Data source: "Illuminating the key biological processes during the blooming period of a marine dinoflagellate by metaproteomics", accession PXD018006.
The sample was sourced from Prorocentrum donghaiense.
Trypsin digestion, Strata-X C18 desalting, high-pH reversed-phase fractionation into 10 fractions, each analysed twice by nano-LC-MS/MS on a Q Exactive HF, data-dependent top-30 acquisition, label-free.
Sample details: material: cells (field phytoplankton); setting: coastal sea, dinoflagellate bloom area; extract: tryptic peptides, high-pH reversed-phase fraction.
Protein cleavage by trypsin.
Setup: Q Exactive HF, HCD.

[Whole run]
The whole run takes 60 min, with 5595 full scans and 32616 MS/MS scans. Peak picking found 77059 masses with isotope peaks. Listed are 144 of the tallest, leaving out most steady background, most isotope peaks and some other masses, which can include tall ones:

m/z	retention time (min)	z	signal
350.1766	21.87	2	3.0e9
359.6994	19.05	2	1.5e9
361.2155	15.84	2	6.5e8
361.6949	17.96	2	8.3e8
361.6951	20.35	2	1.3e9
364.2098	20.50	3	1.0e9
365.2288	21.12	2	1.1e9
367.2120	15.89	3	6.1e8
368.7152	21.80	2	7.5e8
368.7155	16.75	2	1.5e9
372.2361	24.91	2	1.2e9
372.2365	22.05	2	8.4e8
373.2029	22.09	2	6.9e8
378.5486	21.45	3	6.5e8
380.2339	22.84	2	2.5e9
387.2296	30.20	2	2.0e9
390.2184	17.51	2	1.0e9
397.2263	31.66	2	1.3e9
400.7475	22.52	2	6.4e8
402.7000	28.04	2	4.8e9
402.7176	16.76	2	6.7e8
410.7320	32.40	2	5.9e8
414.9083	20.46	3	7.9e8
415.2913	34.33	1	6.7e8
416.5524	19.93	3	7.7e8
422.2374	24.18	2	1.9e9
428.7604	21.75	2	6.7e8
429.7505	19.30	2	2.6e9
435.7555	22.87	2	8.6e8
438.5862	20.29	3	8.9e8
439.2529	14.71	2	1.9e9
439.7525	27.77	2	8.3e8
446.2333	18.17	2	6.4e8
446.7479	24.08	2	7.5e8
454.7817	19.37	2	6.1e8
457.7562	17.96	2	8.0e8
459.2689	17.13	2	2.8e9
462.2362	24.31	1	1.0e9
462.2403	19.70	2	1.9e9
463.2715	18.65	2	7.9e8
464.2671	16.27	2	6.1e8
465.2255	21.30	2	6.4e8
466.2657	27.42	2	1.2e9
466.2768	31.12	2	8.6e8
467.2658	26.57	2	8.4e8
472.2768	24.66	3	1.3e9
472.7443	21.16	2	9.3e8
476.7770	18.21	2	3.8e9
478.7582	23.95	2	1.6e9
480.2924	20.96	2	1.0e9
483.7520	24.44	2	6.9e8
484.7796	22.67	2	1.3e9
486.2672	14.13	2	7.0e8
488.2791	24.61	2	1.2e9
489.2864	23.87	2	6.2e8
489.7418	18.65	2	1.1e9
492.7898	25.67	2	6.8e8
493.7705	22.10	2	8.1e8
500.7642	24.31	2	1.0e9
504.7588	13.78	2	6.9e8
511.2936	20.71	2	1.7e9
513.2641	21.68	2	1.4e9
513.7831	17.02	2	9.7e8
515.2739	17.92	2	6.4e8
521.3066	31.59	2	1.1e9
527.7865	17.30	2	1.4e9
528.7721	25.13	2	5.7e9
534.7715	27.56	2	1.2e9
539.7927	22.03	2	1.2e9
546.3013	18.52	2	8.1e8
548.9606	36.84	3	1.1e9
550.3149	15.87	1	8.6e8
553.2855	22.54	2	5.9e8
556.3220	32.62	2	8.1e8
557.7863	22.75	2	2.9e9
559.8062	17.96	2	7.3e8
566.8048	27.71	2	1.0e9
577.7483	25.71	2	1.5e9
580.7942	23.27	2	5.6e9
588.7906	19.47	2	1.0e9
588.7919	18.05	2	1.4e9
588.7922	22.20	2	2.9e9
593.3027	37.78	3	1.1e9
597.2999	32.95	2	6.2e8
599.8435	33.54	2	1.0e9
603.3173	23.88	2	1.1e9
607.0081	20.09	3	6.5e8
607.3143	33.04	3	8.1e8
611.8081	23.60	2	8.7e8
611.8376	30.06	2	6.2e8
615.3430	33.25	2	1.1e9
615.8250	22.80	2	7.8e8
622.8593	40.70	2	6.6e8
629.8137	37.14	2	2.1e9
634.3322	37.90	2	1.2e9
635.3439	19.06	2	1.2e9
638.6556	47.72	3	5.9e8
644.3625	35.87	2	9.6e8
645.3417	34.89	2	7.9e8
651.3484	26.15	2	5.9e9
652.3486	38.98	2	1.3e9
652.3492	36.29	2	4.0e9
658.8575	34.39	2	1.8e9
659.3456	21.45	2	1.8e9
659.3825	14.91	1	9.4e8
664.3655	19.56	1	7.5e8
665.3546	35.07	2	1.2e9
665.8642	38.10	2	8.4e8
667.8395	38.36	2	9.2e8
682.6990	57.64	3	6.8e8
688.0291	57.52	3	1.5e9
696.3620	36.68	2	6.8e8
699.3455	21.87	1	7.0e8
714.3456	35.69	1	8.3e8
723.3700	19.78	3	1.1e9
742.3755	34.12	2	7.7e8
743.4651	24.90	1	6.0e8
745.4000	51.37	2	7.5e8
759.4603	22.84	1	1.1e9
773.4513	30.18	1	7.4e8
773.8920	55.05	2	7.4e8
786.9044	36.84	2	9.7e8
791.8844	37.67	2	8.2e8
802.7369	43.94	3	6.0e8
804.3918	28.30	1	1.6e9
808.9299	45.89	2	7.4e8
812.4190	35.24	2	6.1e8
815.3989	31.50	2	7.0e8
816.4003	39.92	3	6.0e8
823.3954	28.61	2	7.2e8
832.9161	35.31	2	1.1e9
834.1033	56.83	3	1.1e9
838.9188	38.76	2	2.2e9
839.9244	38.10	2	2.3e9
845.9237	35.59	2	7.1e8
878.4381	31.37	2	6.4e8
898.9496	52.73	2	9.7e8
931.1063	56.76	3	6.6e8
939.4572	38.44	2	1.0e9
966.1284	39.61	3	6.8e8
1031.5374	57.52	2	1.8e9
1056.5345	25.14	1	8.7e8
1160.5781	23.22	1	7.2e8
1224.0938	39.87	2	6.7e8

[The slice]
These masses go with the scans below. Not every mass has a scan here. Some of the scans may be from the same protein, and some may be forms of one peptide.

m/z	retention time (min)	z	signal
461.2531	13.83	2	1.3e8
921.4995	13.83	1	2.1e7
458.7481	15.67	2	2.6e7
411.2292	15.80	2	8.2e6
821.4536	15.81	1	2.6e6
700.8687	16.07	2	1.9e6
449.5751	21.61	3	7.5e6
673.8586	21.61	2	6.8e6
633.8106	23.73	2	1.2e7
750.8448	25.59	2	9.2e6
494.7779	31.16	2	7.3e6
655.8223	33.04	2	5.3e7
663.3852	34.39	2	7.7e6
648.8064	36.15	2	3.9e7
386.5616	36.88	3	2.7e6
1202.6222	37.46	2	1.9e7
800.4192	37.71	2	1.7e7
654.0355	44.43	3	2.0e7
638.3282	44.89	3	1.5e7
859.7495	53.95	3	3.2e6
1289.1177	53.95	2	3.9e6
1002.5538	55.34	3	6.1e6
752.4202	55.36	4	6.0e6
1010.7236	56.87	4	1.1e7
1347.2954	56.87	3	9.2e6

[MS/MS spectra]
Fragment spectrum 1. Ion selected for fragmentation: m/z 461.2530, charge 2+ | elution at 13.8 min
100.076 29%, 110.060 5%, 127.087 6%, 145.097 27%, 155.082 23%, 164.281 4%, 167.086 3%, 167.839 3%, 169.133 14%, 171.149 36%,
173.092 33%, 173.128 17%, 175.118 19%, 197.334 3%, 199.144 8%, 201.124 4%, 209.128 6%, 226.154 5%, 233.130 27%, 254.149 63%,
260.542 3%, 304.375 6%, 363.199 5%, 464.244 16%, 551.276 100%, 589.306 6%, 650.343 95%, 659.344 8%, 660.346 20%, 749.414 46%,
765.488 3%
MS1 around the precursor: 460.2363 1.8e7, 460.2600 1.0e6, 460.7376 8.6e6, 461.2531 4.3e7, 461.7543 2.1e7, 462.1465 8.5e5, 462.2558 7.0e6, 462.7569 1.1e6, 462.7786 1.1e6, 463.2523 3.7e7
Leading candidate: ATVVSTSTR
Certainty: very strong, 99%
Peak identities:
m/z 175.118: y(1) +R
m/z 363.199: y(3) +ST
m/z 464.244: y(4) +T
m/z 551.276: y(5) +S
m/z 650.343: y(6) +V
m/z 749.414: y(7) +V
m/z 173.092: b(2) +AT
m/z 155.082: b(2)-18
m/z 254.149: b(3)-18
m/z 145.097: a(2)
m/z 171.149: internal-VV-28
m/z 173.128: internal-TV-28
m/z 199.144: internal-VV
m/z 201.124: internal-TV

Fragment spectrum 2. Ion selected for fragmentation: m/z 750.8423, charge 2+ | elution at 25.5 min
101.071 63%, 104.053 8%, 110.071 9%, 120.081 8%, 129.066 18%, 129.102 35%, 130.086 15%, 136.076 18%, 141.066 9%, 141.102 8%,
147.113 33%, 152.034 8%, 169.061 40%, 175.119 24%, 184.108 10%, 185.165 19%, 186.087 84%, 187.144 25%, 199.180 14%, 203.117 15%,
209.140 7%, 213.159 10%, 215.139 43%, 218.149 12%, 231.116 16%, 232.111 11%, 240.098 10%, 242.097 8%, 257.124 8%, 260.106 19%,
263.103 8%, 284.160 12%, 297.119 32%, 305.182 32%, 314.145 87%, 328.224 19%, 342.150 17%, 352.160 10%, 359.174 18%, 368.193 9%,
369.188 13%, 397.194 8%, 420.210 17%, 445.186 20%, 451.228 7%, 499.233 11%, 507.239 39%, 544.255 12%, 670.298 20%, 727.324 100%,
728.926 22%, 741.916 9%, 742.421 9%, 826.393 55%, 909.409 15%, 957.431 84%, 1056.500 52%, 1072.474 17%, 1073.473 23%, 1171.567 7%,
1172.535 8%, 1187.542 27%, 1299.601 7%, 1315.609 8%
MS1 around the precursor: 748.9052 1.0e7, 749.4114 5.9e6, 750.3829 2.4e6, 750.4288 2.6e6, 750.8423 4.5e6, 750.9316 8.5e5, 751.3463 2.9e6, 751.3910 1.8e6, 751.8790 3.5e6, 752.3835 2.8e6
Leading candidate: GQQMVMVGYSDSAK
Certainty: very strong, 99%
Peak identities:
m/z 147.113: y(1) +K
m/z 218.149: y(2) +A
m/z 305.182: y(3) +S
m/z 420.210: y(4) +D
m/z 507.239: y(5) +S
m/z 670.298: y(6) +Y
m/z 727.324: y(7) +G
m/z 826.393: y(8) +V
m/z 957.431: y(9) +M
m/z 1056.500: y(10) +V
m/z 1187.542: y(11) +M
m/z 1315.609: y(12) +Q
m/z 186.087: b(2) +GQ
m/z 314.145: b(3) +Q
m/z 445.186: b(4) +M
m/z 544.255: b(5) +V
m/z 129.102: y(1)-18
m/z 130.086: y(1)-17
m/z 169.061: b(2)-17
m/z 297.119: b(3)-17
m/z 231.116: internal-MV
m/z 232.111: internal-QM-28
m/z 257.124: internal-QQ
m/z 260.106: internal-QM
m/z 359.174: internal-QMV
m/z 101.071: Q immonium
m/z 104.053: M immonium
m/z 136.076: Y immonium

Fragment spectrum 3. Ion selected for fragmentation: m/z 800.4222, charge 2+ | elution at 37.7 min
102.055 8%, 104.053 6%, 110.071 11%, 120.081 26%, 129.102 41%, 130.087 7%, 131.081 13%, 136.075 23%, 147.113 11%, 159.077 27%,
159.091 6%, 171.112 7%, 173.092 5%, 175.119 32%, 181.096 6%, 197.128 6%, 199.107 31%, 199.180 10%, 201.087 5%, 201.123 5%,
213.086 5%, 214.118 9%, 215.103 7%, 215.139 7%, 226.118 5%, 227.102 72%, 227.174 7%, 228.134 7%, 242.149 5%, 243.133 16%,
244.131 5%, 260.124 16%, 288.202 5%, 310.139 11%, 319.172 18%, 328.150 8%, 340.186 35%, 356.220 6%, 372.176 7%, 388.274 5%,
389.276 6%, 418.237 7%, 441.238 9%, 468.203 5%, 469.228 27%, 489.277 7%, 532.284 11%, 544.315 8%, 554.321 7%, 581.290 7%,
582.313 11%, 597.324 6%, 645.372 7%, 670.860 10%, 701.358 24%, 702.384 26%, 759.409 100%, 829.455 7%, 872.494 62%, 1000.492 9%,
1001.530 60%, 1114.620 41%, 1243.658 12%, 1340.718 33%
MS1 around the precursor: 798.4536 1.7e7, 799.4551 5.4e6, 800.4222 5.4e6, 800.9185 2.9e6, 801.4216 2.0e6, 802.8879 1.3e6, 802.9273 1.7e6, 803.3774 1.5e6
Leading candidate: SATPELELGGLNVGSR
Certainty: very strong, 99%
Peak identities:
m/z 175.119: y(1) +R
m/z 319.172: y(3) +GS
m/z 418.237: y(4) +V
m/z 532.284: y(5) +N
m/z 645.372: y(6) +L
m/z 702.384: y(7) +G
m/z 759.409: y(8) +G
m/z 872.494: y(9) +L
m/z 1001.530: y(10) +E
m/z 1114.620: y(11) +L
m/z 1243.658: y(12) +E
m/z 1340.718: y(13) +P
m/z 670.860: y(13)^2+
m/z 159.077: b(2) +SA
m/z 260.124: b(3) +T
m/z 468.203: b(5)-18
m/z 581.290: b(6)-18
m/z 131.081: a(2)
m/z 171.112: internal-LG
m/z 173.092: internal-AT
m/z 181.096: internal-TP-18
m/z 199.107: internal-TP
m/z 214.118: internal-NV
m/z 215.139: internal-EL-28
m/z 226.118: internal-VGS-18
m/z 227.102: internal-PE
m/z 228.134: internal-LN
m/z 243.133: internal-EL
m/z 244.131: internal-VGS
m/z 310.139: internal-TPE-18
m/z 328.150: internal-TPE
m/z 340.186: internal-PEL
m/z 372.176: internal-ELE
m/z 469.228: internal-PELE
m/z 582.313: internal-PELEL
m/z 102.055: E immonium

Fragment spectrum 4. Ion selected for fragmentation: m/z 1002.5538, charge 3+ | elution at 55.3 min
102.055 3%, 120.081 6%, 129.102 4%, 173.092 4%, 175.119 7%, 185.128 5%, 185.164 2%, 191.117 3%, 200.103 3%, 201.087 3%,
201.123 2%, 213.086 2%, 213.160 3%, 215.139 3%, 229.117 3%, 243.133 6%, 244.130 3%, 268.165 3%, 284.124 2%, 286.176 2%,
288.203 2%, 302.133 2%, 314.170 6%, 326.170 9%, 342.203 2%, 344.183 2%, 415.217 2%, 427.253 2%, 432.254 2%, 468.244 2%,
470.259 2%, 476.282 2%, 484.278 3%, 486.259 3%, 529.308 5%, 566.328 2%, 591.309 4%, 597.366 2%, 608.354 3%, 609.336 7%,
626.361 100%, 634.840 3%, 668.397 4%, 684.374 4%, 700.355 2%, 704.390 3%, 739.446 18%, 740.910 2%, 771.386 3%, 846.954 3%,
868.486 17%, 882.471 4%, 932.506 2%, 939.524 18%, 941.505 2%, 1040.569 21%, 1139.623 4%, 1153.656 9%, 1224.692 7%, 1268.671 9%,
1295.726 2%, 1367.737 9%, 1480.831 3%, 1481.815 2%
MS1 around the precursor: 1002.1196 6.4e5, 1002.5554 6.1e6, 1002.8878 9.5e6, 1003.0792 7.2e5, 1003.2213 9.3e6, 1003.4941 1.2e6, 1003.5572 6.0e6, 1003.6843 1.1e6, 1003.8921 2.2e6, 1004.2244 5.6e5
Leading candidate: LAELGLAKDEVEVLETAALTAELPPGSLR
Certainty: very strong, 99%
Peak identities:
m/z 175.119: y(1) +R
m/z 288.203: y(2) +L
m/z 432.254: y(4) +GS
m/z 529.308: y(5) +P
m/z 626.361: y(6) +P
m/z 739.446: y(7) +L
m/z 868.486: y(8) +E
m/z 939.524: y(9) +A
m/z 1153.656: y(11) +LT
m/z 1224.692: y(12) +A
m/z 1295.726: y(13) +A
m/z 185.128: b(2) +LA
m/z 314.170: b(3) +E
m/z 427.253: b(4) +L
m/z 484.278: b(5) +G
m/z 597.366: b(6) +L
m/z 668.397: b(7) +A
m/z 1040.569: b(10) +KDE
m/z 1139.623: b(11) +V
m/z 1268.671: b(12) +E
m/z 634.840: b(12)^2+
m/z 1367.737: b(13) +V
m/z 684.374: b(13)^2+
m/z 1480.831: b(14) +L
m/z 740.910: b(14)^2+
m/z 608.354: y(6)-18
m/z 609.336: y(6)-17
m/z 846.954: b(16)-18^2+
m/z 882.471: b(17)-18^2+
m/z 286.176: a(3)
m/z 173.092: internal-TA
m/z 185.164: internal-VL-28
m/z 201.087: internal-AE
m/z 201.123: internal-SL
m/z 213.160: internal-VL
m/z 215.139: internal-LT
m/z 229.117: internal-EV
m/z 243.133: internal-EL
m/z 244.130: internal-KD
m/z 284.124: internal-ETA-18
m/z 302.133: internal-ETA
m/z 326.170: internal-LET-18
m/z 342.203: internal-EVL
m/z 344.183: internal-LET
m/z 415.217: internal-LETA
m/z 102.055: E immonium

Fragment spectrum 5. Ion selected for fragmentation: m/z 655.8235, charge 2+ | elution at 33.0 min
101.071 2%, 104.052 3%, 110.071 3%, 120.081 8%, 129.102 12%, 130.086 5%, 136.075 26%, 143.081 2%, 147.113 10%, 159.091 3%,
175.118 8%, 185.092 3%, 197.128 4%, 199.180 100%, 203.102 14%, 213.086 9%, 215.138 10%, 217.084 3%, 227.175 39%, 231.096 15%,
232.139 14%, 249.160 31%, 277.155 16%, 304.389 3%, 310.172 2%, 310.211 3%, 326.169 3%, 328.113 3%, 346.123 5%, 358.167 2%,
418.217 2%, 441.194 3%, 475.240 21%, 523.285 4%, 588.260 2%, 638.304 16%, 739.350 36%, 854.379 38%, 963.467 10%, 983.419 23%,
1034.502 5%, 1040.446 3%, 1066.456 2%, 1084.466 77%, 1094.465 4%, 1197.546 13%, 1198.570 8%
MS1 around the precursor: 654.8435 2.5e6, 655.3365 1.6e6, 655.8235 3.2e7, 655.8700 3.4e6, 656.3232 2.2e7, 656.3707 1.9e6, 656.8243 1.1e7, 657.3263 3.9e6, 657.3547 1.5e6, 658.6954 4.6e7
Leading candidate: no confident match

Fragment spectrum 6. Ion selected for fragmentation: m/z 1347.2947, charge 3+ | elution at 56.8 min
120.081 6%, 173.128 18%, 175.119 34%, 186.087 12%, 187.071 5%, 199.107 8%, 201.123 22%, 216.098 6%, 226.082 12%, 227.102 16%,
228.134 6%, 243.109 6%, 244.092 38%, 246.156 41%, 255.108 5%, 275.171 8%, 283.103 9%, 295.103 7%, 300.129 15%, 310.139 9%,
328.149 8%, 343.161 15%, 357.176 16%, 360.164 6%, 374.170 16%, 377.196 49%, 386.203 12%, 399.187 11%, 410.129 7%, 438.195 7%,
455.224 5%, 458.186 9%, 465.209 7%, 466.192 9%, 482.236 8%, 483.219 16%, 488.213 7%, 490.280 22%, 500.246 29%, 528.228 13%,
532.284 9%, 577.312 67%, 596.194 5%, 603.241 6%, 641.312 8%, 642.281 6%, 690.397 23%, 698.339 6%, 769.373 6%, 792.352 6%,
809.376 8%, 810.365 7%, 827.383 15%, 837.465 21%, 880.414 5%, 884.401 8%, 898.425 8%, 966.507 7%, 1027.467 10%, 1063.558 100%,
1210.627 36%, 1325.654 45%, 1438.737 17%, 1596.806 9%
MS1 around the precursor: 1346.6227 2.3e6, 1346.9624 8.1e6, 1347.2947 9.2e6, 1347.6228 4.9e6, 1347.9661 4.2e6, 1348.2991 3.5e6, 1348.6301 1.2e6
Leading candidate: SLGQNPTEAELQDMINEVDADGN[+0.9840]GTIDFPEFLSLMAR isolated at M+1
Certainty: weak, 55%
Other contenders: SLGQNPTEAELQDMINEVDADGNGTIDFPEFLSLMAR isolated at M+2 (very weak, 20%); SLGQNPTEAELQDMIN[+0.9840]EVDADGNGTIDFPEFLSLMAR isolated at M+1 (very weak, 10%)
Either deamidation, or the instrument picked a heavier isotope.
Peak identities, taking the likeliest candidate:
m/z 175.119: y(1) +R
m/z 246.156: y(2) +A
m/z 377.196: y(3) +M
m/z 490.280: y(4) +L
m/z 577.312: y(5) +S
m/z 690.397: y(6) +L
m/z 837.465: y(7) +F
m/z 966.507: y(8) +E
m/z 1063.558: y(9) +P
m/z 532.284: y(9)^2+
m/z 1210.627: y(10) +F
m/z 1325.654: y(11) +D
m/z 1438.737: y(12) +I
m/z 1596.806: y(14) +GT
m/z 201.123: b(2) +SL
m/z 386.203: b(4) +GQ
m/z 500.246: b(5) +N
m/z 698.339: b(7) +PT
m/z 827.383: b(8) +E
m/z 898.425: b(9) +A
m/z 1027.467: b(10) +E
m/z 482.236: b(5)-18
m/z 483.219: b(5)-17
m/z 809.376: b(8)-18
m/z 810.365: b(8)-17
m/z 880.414: b(9)-18
m/z 173.128: a(2)
m/z 186.087: internal-GQ
m/z 187.071: internal-DA
m/z 199.107: internal-PT
m/z 216.098: internal-QD-28
m/z 227.102: internal-PE
m/z 228.134: internal-IN
m/z 243.109: internal-QN
m/z 244.092: internal-QD
m/z 300.129: internal-GQN
m/z 310.139: internal-PTE-18
m/z 328.149: internal-PTE
m/z 343.161: internal-NEV
m/z 357.176: internal-LQD
m/z 374.170: internal-FPE
m/z 399.187: internal-PTEA
m/z 458.186: internal-NEVD
m/z 488.213: internal-LQDM
m/z 528.228: internal-PTEAE
m/z 641.312: internal-PTEAEL
m/z 120.081: F immonium

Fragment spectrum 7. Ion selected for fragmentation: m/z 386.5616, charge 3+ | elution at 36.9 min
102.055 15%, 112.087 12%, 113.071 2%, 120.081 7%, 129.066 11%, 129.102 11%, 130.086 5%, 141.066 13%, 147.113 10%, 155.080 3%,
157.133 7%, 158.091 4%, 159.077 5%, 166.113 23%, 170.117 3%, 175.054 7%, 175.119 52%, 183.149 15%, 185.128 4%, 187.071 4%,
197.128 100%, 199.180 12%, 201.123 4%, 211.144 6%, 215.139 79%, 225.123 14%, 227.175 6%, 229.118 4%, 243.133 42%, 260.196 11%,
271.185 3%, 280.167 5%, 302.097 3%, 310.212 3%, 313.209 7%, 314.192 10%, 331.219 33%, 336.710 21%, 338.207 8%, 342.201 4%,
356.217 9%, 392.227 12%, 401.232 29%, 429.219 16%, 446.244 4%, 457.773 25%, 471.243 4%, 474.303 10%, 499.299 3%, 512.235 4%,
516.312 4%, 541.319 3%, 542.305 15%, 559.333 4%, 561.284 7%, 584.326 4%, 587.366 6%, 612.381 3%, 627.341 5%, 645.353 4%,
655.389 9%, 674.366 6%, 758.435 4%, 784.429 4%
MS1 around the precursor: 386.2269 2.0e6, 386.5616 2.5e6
Leading candidate: ELLELLDRR isolated at M+1
Certainty: very strong, 99%
Peak identities:
m/z 175.119: y(1) +R
m/z 331.219: y(2) +R
m/z 166.113: y(2)^2+
m/z 446.244: y(3) +D
m/z 559.333: y(4) +L
m/z 280.167: y(4)^2+
m/z 336.710: y(5)^2+ +L
m/z 401.232: y(6)^2+ +E
m/z 457.773: y(7)^2+ +L
m/z 243.133: b(2) +EL
m/z 356.217: b(3) +L
m/z 158.091: y(1)-17
m/z 313.209: y(2)-18
m/z 314.192: y(2)-17
m/z 429.219: y(3)-17
m/z 541.319: y(4)-18
m/z 542.305: y(4)-17
m/z 655.389: y(5)-17
m/z 784.429: y(6)-17
m/z 392.227: y(6)-18^2+
m/z 225.123: b(2)-18
m/z 338.207: b(3)-18
m/z 102.055: a(1)
m/z 215.139: a(2)
m/z 199.180: internal-LL-28
m/z 201.123: internal-LD-28
m/z 227.175: internal-LL
m/z 229.118: internal-LD
m/z 342.201: internal-LLD
m/z 471.243: internal-ELLD
m/z 112.087: R-17 immonium

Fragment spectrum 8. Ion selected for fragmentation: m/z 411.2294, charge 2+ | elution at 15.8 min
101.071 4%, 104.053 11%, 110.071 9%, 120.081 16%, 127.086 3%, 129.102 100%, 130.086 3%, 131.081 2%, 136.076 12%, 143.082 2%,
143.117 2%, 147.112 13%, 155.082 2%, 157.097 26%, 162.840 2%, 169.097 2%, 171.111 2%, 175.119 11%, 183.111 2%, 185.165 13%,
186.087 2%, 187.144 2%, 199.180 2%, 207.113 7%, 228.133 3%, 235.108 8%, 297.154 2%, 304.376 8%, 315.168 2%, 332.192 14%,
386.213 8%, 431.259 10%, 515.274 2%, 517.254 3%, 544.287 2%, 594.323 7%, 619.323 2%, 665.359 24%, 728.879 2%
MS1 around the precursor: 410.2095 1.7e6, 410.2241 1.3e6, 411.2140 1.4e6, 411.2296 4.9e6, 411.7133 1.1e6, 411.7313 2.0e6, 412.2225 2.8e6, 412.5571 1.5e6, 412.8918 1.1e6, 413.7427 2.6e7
Leading candidate: GVAYVGQK
Certainty: very strong, 99%
Peak identities:
m/z 147.112: y(1) +K
m/z 332.192: y(3) +GQ
m/z 431.259: y(4) +V
m/z 594.323: y(5) +Y
m/z 665.359: y(6) +A
m/z 157.097: b(2) +GV
m/z 228.133: b(3) +A
m/z 130.086: y(1)-17
m/z 315.168: y(3)-17
m/z 129.102: a(2)
m/z 143.117: internal-VA-28
m/z 171.111: internal-VA
m/z 186.087: internal-GQ
m/z 207.113: internal-AY-28
m/z 235.108: internal-AY
m/z 101.071: Q immonium
m/z 136.076: Y immonium

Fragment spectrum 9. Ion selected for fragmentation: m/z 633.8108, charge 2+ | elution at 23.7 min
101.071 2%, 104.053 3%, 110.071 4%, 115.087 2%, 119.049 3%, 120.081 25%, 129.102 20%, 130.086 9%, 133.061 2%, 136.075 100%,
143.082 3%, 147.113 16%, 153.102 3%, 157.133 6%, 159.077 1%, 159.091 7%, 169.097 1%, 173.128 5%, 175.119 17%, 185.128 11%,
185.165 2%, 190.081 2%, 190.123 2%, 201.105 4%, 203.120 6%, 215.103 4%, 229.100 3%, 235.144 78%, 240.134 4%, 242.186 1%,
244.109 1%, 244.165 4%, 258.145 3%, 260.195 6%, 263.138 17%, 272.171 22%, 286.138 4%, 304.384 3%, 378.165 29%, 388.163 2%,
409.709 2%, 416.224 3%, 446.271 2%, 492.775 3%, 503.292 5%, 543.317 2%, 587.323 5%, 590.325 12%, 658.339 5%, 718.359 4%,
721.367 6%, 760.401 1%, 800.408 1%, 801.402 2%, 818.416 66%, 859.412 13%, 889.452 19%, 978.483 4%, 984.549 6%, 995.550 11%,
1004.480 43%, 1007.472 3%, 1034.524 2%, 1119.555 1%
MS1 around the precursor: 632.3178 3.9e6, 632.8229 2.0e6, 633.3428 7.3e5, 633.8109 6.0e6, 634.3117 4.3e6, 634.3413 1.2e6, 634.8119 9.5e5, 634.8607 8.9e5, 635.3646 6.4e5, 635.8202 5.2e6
Leading candidate: YVDAPMSGGTIR
Certainty: very strong, 99%
Peak identities:
m/z 175.119: y(1) +R
m/z 446.271: y(4) +GTI
m/z 503.292: y(5) +G
m/z 590.325: y(6) +S
m/z 721.367: y(7) +M
m/z 818.416: y(8) +P
m/z 409.709: y(8)^2+
m/z 889.452: y(9) +A
m/z 1004.480: y(10) +D
m/z 263.138: b(2) +YV
m/z 378.165: b(3) +D
m/z 800.408: y(8)-18
m/z 235.144: a(2)
m/z 159.077: internal-GT
m/z 169.097: internal-AP
m/z 201.105: internal-PM-28
m/z 215.103: internal-VD
m/z 229.100: internal-PM
m/z 286.138: internal-VDA
m/z 104.053: M immonium
m/z 136.075: Y immonium

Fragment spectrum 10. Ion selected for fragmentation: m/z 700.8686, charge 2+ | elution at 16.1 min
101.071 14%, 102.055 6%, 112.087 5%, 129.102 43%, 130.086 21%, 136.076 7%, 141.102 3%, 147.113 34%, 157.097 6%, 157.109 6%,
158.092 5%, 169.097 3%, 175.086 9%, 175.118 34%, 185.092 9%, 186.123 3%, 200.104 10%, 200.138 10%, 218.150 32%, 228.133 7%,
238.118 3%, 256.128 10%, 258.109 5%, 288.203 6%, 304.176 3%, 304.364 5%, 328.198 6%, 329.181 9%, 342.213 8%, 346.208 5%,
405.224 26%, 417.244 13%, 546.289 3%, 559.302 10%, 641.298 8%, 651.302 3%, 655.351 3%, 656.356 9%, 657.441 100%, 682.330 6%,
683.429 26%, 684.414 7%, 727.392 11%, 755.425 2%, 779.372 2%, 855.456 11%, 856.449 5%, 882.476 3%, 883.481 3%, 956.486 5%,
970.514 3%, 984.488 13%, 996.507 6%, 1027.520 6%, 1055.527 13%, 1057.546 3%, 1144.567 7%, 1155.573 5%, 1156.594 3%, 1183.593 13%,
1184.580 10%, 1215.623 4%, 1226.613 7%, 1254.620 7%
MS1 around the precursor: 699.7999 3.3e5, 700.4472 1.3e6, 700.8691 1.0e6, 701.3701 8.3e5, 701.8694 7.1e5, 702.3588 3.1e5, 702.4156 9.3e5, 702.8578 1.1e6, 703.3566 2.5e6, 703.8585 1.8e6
Leading candidate: R[+14.0157]FSPGPAQEAQAK
Certainty: weak, 40%
Peak identities:
m/z 147.113: y(1) +K
m/z 218.150: y(2) +A
m/z 346.208: y(3) +Q
m/z 417.244: y(4) +A
m/z 546.289: y(5) +E
m/z 996.507: y(10)
m/z 405.224: b(3) +R[+14.0157]FS
m/z 559.302: b(5) +PG
m/z 656.356: b(6) +P
m/z 727.392: b(7) +A
m/z 855.456: b(8) +Q
m/z 984.488: b(9) +E
m/z 1055.527: b(10) +A
m/z 1183.593: b(11) +Q
m/z 1254.620: b(12) +A
m/z 129.102: y(1)-18
m/z 130.086: y(1)-17
m/z 200.138: y(2)-18
m/z 328.198: y(3)-18
m/z 329.181: y(3)-17
m/z 101.071: Q immonium
m/z 102.055: E immonium

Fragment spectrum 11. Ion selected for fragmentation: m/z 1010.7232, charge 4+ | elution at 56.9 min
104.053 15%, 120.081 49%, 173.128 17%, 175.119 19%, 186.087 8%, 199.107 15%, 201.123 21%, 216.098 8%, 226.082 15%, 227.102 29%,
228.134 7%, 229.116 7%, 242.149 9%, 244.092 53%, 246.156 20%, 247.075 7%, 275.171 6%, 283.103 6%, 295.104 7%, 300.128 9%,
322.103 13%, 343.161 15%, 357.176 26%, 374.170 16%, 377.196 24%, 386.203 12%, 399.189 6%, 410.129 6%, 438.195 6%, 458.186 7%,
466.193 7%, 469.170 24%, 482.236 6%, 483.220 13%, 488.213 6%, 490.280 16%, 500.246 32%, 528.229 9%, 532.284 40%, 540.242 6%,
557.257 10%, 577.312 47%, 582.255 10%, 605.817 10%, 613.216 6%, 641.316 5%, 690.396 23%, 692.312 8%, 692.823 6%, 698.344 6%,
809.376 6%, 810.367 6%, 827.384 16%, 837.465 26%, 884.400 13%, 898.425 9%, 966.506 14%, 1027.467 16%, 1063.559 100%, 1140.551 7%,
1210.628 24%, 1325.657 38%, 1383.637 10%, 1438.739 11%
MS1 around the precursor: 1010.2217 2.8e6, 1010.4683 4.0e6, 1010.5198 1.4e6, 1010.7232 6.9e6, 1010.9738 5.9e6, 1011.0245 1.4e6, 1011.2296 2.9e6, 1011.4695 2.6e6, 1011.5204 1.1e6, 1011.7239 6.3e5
Leading candidate: SLGQNPTEAELQDMINEVDADGN[+0.9840]GTIDFPEFLSLMAR isolated at M+1
Certainty: weak, 50%
Other contenders: SLGQNPTEAELQDMINEVDADGNGTIDFPEFLSLMAR isolated at M+2 (very weak, 25%); SLGQNPTEAELQDMIN[+0.9840]EVDADGNGTIDFPEFLSLMAR isolated at M+1 (very weak, 10%)
Either deamidation, or the instrument picked a heavier isotope.
Peak identities, taking the likeliest candidate:
m/z 175.119: y(1) +R
m/z 246.156: y(2) +A
m/z 377.196: y(3) +M
m/z 490.280: y(4) +L
m/z 577.312: y(5) +S
m/z 690.396: y(6) +L
m/z 837.465: y(7) +F
m/z 966.506: y(8) +E
m/z 1063.559: y(9) +P
m/z 532.284: y(9)^2+
m/z 1210.628: y(10) +F
m/z 605.817: y(10)^2+
m/z 1325.657: y(11) +D
m/z 1438.739: y(12) +I
m/z 201.123: b(2) +SL
m/z 386.203: b(4) +GQ
m/z 500.246: b(5) +N
m/z 698.344: b(7) +PT
m/z 827.384: b(8) +E
m/z 898.425: b(9) +A
m/z 1027.467: b(10) +E
m/z 1140.551: b(11) +L
m/z 1383.637: b(13) +QD
m/z 482.236: b(5)-18
m/z 483.220: b(5)-17
m/z 809.376: b(8)-18
m/z 810.367: b(8)-17
m/z 173.128: a(2)
m/z 186.087: internal-GQ
m/z 199.107: internal-PT
m/z 216.098: internal-QD-28
m/z 227.102: internal-PE
m/z 228.134: internal-IN
m/z 242.149: internal-LQ
m/z 244.092: internal-QD
m/z 247.075: internal-DM
m/z 300.128: internal-GQN
m/z 343.161: internal-NEV
m/z 357.176: internal-LQD
m/z 374.170: internal-FPE
m/z 399.189: internal-PTEA
m/z 458.186: internal-NEVD
m/z 488.213: internal-LQDM
m/z 528.229: internal-PTEAE
m/z 641.316: internal-PTEAEL
m/z 104.053: M immonium
m/z 120.081: F immonium

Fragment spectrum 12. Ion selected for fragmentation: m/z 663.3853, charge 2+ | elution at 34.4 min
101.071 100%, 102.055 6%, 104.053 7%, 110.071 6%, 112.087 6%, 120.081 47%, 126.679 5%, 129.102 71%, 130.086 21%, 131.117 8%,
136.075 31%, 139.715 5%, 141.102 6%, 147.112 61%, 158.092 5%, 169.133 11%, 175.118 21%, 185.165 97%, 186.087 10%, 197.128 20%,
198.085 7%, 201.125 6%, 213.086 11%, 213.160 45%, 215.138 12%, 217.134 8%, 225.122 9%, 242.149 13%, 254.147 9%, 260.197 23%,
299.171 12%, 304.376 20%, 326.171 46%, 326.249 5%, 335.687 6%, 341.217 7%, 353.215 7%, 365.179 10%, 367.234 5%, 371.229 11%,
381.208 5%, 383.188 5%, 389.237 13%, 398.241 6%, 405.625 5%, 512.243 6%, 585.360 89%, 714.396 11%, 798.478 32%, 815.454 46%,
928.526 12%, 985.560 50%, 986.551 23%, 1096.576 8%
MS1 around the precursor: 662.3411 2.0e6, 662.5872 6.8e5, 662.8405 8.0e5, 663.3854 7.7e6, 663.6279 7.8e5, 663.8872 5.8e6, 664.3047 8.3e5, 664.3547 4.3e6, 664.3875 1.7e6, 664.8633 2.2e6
Leading candidate: unassigned

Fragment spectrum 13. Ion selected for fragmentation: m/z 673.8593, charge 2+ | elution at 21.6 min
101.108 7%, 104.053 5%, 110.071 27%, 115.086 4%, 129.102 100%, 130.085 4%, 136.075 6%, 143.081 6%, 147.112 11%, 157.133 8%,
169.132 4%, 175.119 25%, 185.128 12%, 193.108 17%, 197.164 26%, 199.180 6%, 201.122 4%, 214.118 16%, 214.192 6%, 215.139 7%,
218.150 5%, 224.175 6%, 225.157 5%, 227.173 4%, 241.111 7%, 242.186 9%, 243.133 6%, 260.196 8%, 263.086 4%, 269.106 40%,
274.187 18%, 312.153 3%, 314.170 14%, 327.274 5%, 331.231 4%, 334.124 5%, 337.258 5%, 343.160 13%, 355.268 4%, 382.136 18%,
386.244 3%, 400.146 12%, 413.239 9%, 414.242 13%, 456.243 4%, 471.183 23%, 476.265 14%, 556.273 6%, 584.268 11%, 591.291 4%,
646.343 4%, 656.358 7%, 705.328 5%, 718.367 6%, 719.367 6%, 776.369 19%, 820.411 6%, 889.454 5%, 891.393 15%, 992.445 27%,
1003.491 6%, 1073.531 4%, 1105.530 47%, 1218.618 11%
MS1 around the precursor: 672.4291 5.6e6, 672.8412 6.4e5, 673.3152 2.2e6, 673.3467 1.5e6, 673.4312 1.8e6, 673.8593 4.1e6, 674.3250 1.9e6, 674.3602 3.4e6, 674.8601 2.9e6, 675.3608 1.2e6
Leading candidate: KILTDANDMAVR
Certainty: very strong, 99%
Peak identities:
m/z 175.119: y(1) +R
m/z 274.187: y(2) +V
m/z 476.265: y(4) +MA
m/z 591.291: y(5) +D
m/z 705.328: y(6) +N
m/z 776.369: y(7) +A
m/z 891.393: y(8) +D
m/z 992.445: y(9) +T
m/z 1105.530: y(10) +L
m/z 1218.618: y(11) +I
m/z 242.186: b(2) +KI
m/z 355.268: b(3) +L
m/z 1073.531: b(10)
m/z 224.175: b(2)-18
m/z 225.157: b(2)-17
m/z 337.258: b(3)-18
m/z 101.108: a(1)
m/z 214.192: a(2)
m/z 327.274: a(3)
m/z 104.053: M immonium

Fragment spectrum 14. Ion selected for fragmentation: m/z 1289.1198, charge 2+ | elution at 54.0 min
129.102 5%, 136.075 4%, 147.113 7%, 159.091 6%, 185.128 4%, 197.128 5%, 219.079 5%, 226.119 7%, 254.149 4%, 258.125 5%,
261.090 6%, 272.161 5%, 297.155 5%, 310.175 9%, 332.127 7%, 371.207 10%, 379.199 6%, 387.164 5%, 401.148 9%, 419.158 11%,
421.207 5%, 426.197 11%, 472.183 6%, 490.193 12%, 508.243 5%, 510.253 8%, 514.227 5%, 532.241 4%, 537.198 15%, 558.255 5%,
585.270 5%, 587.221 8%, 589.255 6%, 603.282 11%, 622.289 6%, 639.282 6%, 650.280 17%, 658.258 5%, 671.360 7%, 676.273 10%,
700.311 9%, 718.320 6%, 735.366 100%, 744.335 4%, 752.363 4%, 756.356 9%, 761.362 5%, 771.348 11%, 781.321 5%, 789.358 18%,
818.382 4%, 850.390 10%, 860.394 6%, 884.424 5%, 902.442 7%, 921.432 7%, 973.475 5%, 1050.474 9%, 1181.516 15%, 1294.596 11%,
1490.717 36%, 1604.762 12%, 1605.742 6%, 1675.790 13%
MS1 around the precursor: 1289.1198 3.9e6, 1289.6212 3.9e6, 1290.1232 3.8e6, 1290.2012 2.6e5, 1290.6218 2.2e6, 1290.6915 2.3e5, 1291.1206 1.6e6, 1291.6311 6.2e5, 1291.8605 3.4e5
Leading candidate: IASMEAWLANPVLMEADPQAEYK
Certainty: very strong, 99%
Peak identities:
m/z 147.113: y(1) +K
m/z 310.175: y(2) +Y
m/z 510.253: y(4) +AE
m/z 735.366: y(6) +PQ
m/z 850.390: y(7) +D
m/z 921.432: y(8) +A
m/z 1050.474: y(9) +E
m/z 1181.516: y(10) +M
m/z 1294.596: y(11) +L
m/z 1490.717: y(13) +PV
m/z 1604.762: y(14) +N
m/z 1675.790: y(15) +A
m/z 185.128: b(2) +IA
m/z 272.161: b(3) +S
m/z 532.241: b(5) +ME
m/z 603.282: b(6) +A
m/z 789.358: b(7) +W
m/z 902.442: b(8) +L
m/z 973.475: b(9) +A
m/z 129.102: y(1)-18
m/z 421.207: y(3)-18
m/z 639.282: y(11)-17^2+
m/z 254.149: b(3)-18
m/z 514.227: b(5)-18
m/z 585.270: b(6)-18
m/z 771.348: b(7)-18
m/z 884.424: b(8)-18
m/z 761.362: a(7)
m/z 197.128: internal-PV
m/z 219.079: internal-SM
m/z 226.119: internal-PQ
m/z 258.125: internal-AW
m/z 261.090: internal-ME
m/z 297.155: internal-PQA
m/z 332.127: internal-MEA
m/z 371.207: internal-AWL
m/z 387.164: internal-EAW
m/z 419.158: internal-ASME
m/z 426.197: internal-PQAE
m/z 136.075: Y immonium
m/z 159.091: W immonium

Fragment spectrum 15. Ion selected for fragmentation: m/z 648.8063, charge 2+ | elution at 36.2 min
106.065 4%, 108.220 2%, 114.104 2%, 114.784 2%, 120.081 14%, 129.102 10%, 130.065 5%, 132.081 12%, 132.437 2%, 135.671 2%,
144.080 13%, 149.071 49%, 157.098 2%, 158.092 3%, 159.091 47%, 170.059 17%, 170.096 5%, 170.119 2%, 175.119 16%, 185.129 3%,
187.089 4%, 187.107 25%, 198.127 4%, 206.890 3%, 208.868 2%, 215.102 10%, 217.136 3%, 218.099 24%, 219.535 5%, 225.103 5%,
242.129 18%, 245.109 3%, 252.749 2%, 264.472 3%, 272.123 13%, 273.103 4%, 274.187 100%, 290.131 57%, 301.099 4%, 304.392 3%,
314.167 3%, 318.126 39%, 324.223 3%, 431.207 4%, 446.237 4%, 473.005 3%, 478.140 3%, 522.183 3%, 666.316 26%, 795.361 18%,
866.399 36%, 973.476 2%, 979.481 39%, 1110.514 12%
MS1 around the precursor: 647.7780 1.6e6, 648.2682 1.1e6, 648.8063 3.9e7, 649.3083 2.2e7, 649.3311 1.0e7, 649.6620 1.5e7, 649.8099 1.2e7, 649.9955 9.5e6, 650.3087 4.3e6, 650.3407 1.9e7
Leading candidate: WMIAEGYGDVR
Certainty: very strong, 99%
Peak identities:
m/z 175.119: y(1) +R
m/z 274.187: y(2) +V
m/z 446.237: y(4) +GD
m/z 666.316: y(6) +GY
m/z 795.361: y(7) +E
m/z 866.399: y(8) +A
m/z 979.481: y(9) +I
m/z 1110.514: y(10) +M
m/z 318.126: b(2) +WM
m/z 431.207: b(3) +I
m/z 158.092: y(1)-17
m/z 290.131: a(2)
m/z 185.129: internal-IA
m/z 187.107: internal-DV-28
m/z 215.102: internal-DV
m/z 272.123: internal-GDV
m/z 159.091: W immonium

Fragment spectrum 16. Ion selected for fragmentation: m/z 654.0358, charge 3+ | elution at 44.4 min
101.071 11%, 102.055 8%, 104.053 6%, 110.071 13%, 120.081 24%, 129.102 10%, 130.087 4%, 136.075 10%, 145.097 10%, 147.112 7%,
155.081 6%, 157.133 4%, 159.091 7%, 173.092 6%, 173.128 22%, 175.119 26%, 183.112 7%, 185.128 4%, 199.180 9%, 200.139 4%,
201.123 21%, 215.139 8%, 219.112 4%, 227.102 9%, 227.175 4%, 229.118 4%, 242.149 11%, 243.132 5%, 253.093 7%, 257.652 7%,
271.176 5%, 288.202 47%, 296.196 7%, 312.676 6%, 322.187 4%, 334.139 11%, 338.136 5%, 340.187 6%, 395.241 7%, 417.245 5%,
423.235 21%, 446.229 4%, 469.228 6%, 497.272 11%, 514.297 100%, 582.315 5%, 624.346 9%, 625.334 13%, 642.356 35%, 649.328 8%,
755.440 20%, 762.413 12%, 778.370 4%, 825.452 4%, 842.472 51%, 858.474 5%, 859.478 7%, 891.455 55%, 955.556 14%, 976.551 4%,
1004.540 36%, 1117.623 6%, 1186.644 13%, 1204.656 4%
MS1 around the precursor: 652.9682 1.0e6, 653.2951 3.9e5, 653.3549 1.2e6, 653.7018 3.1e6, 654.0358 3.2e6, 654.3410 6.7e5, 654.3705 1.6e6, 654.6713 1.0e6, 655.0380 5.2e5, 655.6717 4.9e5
Leading candidate: AGLWQKAISLLATMQAEK isolated at M+1
Certainty: weak, 45%
Peak identities:
m/z 147.112: y(1) +K
m/z 778.370: y(7)
m/z 891.455: y(8) +L
m/z 446.229: y(8)^2+
m/z 1004.540: y(9) +L
m/z 1204.656: y(11) +IS
m/z 242.149: b(3) +AGL
m/z 842.472: b(16)^2+
m/z 129.102: y(1)-18
m/z 130.087: y(1)-17
m/z 1186.644: y(11)-18
m/z 101.071: a(2)
m/z 102.055: E immonium
m/z 104.053: M immonium
m/z 159.091: W immonium

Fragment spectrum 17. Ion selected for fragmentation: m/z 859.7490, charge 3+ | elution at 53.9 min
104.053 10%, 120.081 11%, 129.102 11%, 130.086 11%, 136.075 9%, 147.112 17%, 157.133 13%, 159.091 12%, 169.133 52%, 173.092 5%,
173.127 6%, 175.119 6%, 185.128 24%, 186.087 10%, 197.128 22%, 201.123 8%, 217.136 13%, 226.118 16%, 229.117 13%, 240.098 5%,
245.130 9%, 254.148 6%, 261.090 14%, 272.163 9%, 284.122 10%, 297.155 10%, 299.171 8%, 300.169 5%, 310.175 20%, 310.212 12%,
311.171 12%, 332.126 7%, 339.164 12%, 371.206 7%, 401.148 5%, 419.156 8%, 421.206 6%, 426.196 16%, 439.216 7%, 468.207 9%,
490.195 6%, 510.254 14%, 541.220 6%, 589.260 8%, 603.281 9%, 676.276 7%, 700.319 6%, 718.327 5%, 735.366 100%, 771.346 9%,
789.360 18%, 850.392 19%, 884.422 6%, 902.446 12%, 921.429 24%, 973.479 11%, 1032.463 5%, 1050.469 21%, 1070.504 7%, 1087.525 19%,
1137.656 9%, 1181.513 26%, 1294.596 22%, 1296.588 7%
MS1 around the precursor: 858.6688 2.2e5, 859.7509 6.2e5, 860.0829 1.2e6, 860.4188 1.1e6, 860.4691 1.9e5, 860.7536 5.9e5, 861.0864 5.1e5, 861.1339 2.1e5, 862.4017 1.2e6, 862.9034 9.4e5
The same neutral mass as scan 14, in a different charge state and at about the same time. Shared peaks include scan 14's y(2), y(4), y(6), y(7), y(8), y(9), y(10) and y(11).
Leading candidate: IASMEAWLANPVLMEADPQAEYK
Certainty: very strong, 99%
Peak identities:
m/z 147.112: y(1) +K
m/z 310.175: y(2) +Y
m/z 439.216: y(3) +E
m/z 510.254: y(4) +A
m/z 735.366: y(6) +PQ
m/z 850.392: y(7) +D
m/z 921.429: y(8) +A
m/z 1050.469: y(9) +E
m/z 1181.513: y(10) +M
m/z 1294.596: y(11) +L
m/z 185.128: b(2) +IA
m/z 272.163: b(3) +S
m/z 603.281: b(6) +MEA
m/z 789.360: b(7) +W
m/z 902.446: b(8) +L
m/z 973.479: b(9) +A
m/z 1087.525: b(10) +N
m/z 129.102: y(1)-18
m/z 130.086: y(1)-17
m/z 421.206: y(3)-18
m/z 1032.463: y(9)-18
m/z 254.148: b(3)-18
m/z 771.346: b(7)-18
m/z 884.422: b(8)-18
m/z 1070.504: b(10)-17
m/z 157.133: a(2)
m/z 169.133: internal-PV-28
m/z 186.087: internal-AN
m/z 197.128: internal-PV
m/z 217.136: internal-LM-28
m/z 226.118: internal-PQ
m/z 245.130: internal-LM
m/z 261.090: internal-ME
m/z 284.122: internal-ADP
m/z 297.155: internal-PQA
m/z 299.171: internal-LAN
m/z 300.169: internal-WL
m/z 310.212: internal-PVL
m/z 311.171: internal-NPV
m/z 332.126: internal-MEA
m/z 371.206: internal-AWL
m/z 419.156: internal-ASME
m/z 426.196: internal-PQAE
m/z 589.260: internal-PQAEY
m/z 104.053: M immonium
m/z 136.075: Y immonium
m/z 159.091: W immonium

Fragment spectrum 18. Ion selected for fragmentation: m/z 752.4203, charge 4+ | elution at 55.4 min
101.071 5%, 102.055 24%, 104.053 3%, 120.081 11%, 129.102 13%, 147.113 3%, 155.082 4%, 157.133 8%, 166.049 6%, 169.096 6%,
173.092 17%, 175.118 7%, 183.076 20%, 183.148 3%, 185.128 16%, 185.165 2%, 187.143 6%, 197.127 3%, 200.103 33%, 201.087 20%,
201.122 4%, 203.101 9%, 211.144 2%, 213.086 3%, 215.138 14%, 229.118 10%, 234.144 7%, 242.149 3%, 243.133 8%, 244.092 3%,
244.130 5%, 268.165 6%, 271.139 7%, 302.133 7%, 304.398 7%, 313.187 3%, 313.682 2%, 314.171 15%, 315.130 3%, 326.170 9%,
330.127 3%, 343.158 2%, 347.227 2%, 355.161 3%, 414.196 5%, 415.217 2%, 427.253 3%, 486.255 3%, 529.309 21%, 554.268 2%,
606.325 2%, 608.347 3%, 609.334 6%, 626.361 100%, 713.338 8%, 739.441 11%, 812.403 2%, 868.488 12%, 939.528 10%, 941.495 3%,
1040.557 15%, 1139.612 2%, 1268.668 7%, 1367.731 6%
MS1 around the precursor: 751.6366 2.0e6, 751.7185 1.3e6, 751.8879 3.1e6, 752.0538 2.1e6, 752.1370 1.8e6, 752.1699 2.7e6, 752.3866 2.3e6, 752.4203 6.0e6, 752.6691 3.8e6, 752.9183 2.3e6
Leading candidate: LAELGLAKDEVEVLETAALTAELPPGSLR isolated at M+1
Certainty: strong, 90%
Peak identities:
m/z 175.118: y(1) +R
m/z 529.309: y(5)
m/z 626.361: y(6) +P
m/z 313.682: y(6)^2+
m/z 739.441: y(7) +L
m/z 868.488: y(8) +E
m/z 939.528: y(9) +A
m/z 185.128: b(2) +LA
m/z 314.171: b(3) +E
m/z 427.253: b(4) +L
m/z 1040.557: b(10)
m/z 1139.612: b(11) +V
m/z 1268.668: b(12) +E
m/z 1367.731: b(13) +V
m/z 608.347: y(6)-18
m/z 609.334: y(6)-17
m/z 157.133: a(2)
m/z 155.082: internal-PG
m/z 173.092: internal-TA
m/z 183.076: internal-AE-18
m/z 183.148: internal-LP-28
m/z 187.143: internal-LT-28
m/z 197.127: internal-LT-18
m/z 201.087: internal-AE
m/z 201.122: internal-SL
m/z 211.144: internal-LP
m/z 215.138: internal-LT
m/z 229.118: internal-EV
m/z 242.149: internal-GLA
m/z 243.133: internal-EL
m/z 244.130: internal-KD
m/z 302.133: internal-ETA
m/z 415.217: internal-LETA
m/z 102.055: E immonium

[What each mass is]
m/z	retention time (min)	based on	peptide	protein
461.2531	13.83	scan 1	ATVVSTSTR	Aconitase/3-isopropylmalate dehydratase large subunit alpha/beta/alpha domain-containing protein (A0ABN9TAE3)
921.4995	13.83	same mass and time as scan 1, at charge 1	ATVVSTSTR	Aconitase/3-isopropylmalate dehydratase large subunit alpha/beta/alpha domain-containing protein (A0ABN9TAE3)
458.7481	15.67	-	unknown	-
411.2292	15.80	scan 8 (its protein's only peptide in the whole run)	GVAYVGQK	Peptidase M11 gametolysin domain-containing protein (A0ABN9UQT1) (rests on one peptide)
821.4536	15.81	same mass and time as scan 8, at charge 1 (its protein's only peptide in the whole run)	GVAYVGQK	Peptidase M11 gametolysin domain-containing protein (A0ABN9UQT1) (rests on one peptide)
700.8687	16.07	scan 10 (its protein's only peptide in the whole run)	R[+14.0157]FSPGPAQEAQAK (only a guess)	Mitofilin (A0ABN9XRE1), if the peptide is right (rests on one peptide)
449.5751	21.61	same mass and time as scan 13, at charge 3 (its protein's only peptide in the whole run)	KILTDANDMAVR	glutamate synthase (ferredoxin) (A0ABN9PS74) (rests on one peptide)
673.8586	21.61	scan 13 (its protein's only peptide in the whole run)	KILTDANDMAVR	glutamate synthase (ferredoxin) (A0ABN9PS74) (rests on one peptide)
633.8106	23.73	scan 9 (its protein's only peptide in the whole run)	YVDAPMSGGTIR	3-hydroxyisobutyrate dehydrogenase (A0ABN9UTC5) (rests on one peptide)
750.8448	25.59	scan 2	GQQMVMVGYSDSAK	phosphoenolpyruvate carboxylase (A0ABN9VP32)
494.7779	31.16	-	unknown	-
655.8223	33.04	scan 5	unknown	-
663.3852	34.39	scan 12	unknown	-
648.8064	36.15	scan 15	WMIAEGYGDVR	Aconitase/3-isopropylmalate dehydratase large subunit alpha/beta/alpha domain-containing protein (A0ABN9TAE3)
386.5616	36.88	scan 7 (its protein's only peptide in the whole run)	ELLELLDRR isolated at M+1	Uncharacterized protein (A0ABN9VJJ8) (rests on one peptide)
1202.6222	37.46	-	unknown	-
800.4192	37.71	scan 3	SATPELELGGLNVGSR	phosphoenolpyruvate carboxylase (A0ABN9VP32)
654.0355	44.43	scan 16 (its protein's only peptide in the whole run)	AGLWQKAISLLATMQAEK isolated at M+1 (only a guess)	Uncharacterized protein (A0ABN9WSX1), if the peptide is right (rests on one peptide)
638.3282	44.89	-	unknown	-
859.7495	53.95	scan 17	IASMEAWLANPVLMEADPQAEYK	Aconitase/3-isopropylmalate dehydratase large subunit alpha/beta/alpha domain-containing protein (A0ABN9TAE3)
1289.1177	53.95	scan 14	IASMEAWLANPVLMEADPQAEYK	Aconitase/3-isopropylmalate dehydratase large subunit alpha/beta/alpha domain-containing protein (A0ABN9TAE3)
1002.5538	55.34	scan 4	LAELGLAKDEVEVLETAALTAELPPGSLR	phosphoenolpyruvate carboxylase (A0ABN9VP32)
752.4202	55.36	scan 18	LAELGLAKDEVEVLETAALTAELPPGSLR isolated at M+1	phosphoenolpyruvate carboxylase (A0ABN9VP32)
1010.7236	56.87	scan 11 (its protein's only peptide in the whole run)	SLGQNPTEAELQDMINEVDADGN[+0.9840]GTIDFPEFLSLMAR isolated at M+1 (uncertain)	Calmodulin (A0A860MXI6) (rests on one peptide)
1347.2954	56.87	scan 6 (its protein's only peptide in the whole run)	SLGQNPTEAELQDMINEVDADGN[+0.9840]GTIDFPEFLSLMAR isolated at M+1 (uncertain)	Calmodulin (A0A860MXI6) (rests on one peptide)

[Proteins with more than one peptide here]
- Scans 1, 14, 15 and 17: 3 peptides of Aconitase/3-isopropylmalate dehydratase large subunit alpha/beta/alpha domain-containing protein (PCOR1329_LOCUS37197, A0ABN9TAE3, Prorocentrum cordatum). These scans cover residues 262-272, 278-300 and 416-424 of its 502 residues.
- Scans 2, 3, 4 and 18: 3 peptides of phosphoenolpyruvate carboxylase (PCOR1329_LOCUS59042, A0ABN9VP32, Prorocentrum cordatum). These scans cover residues 531-559, 622-635 and 774-789 of its 981 residues.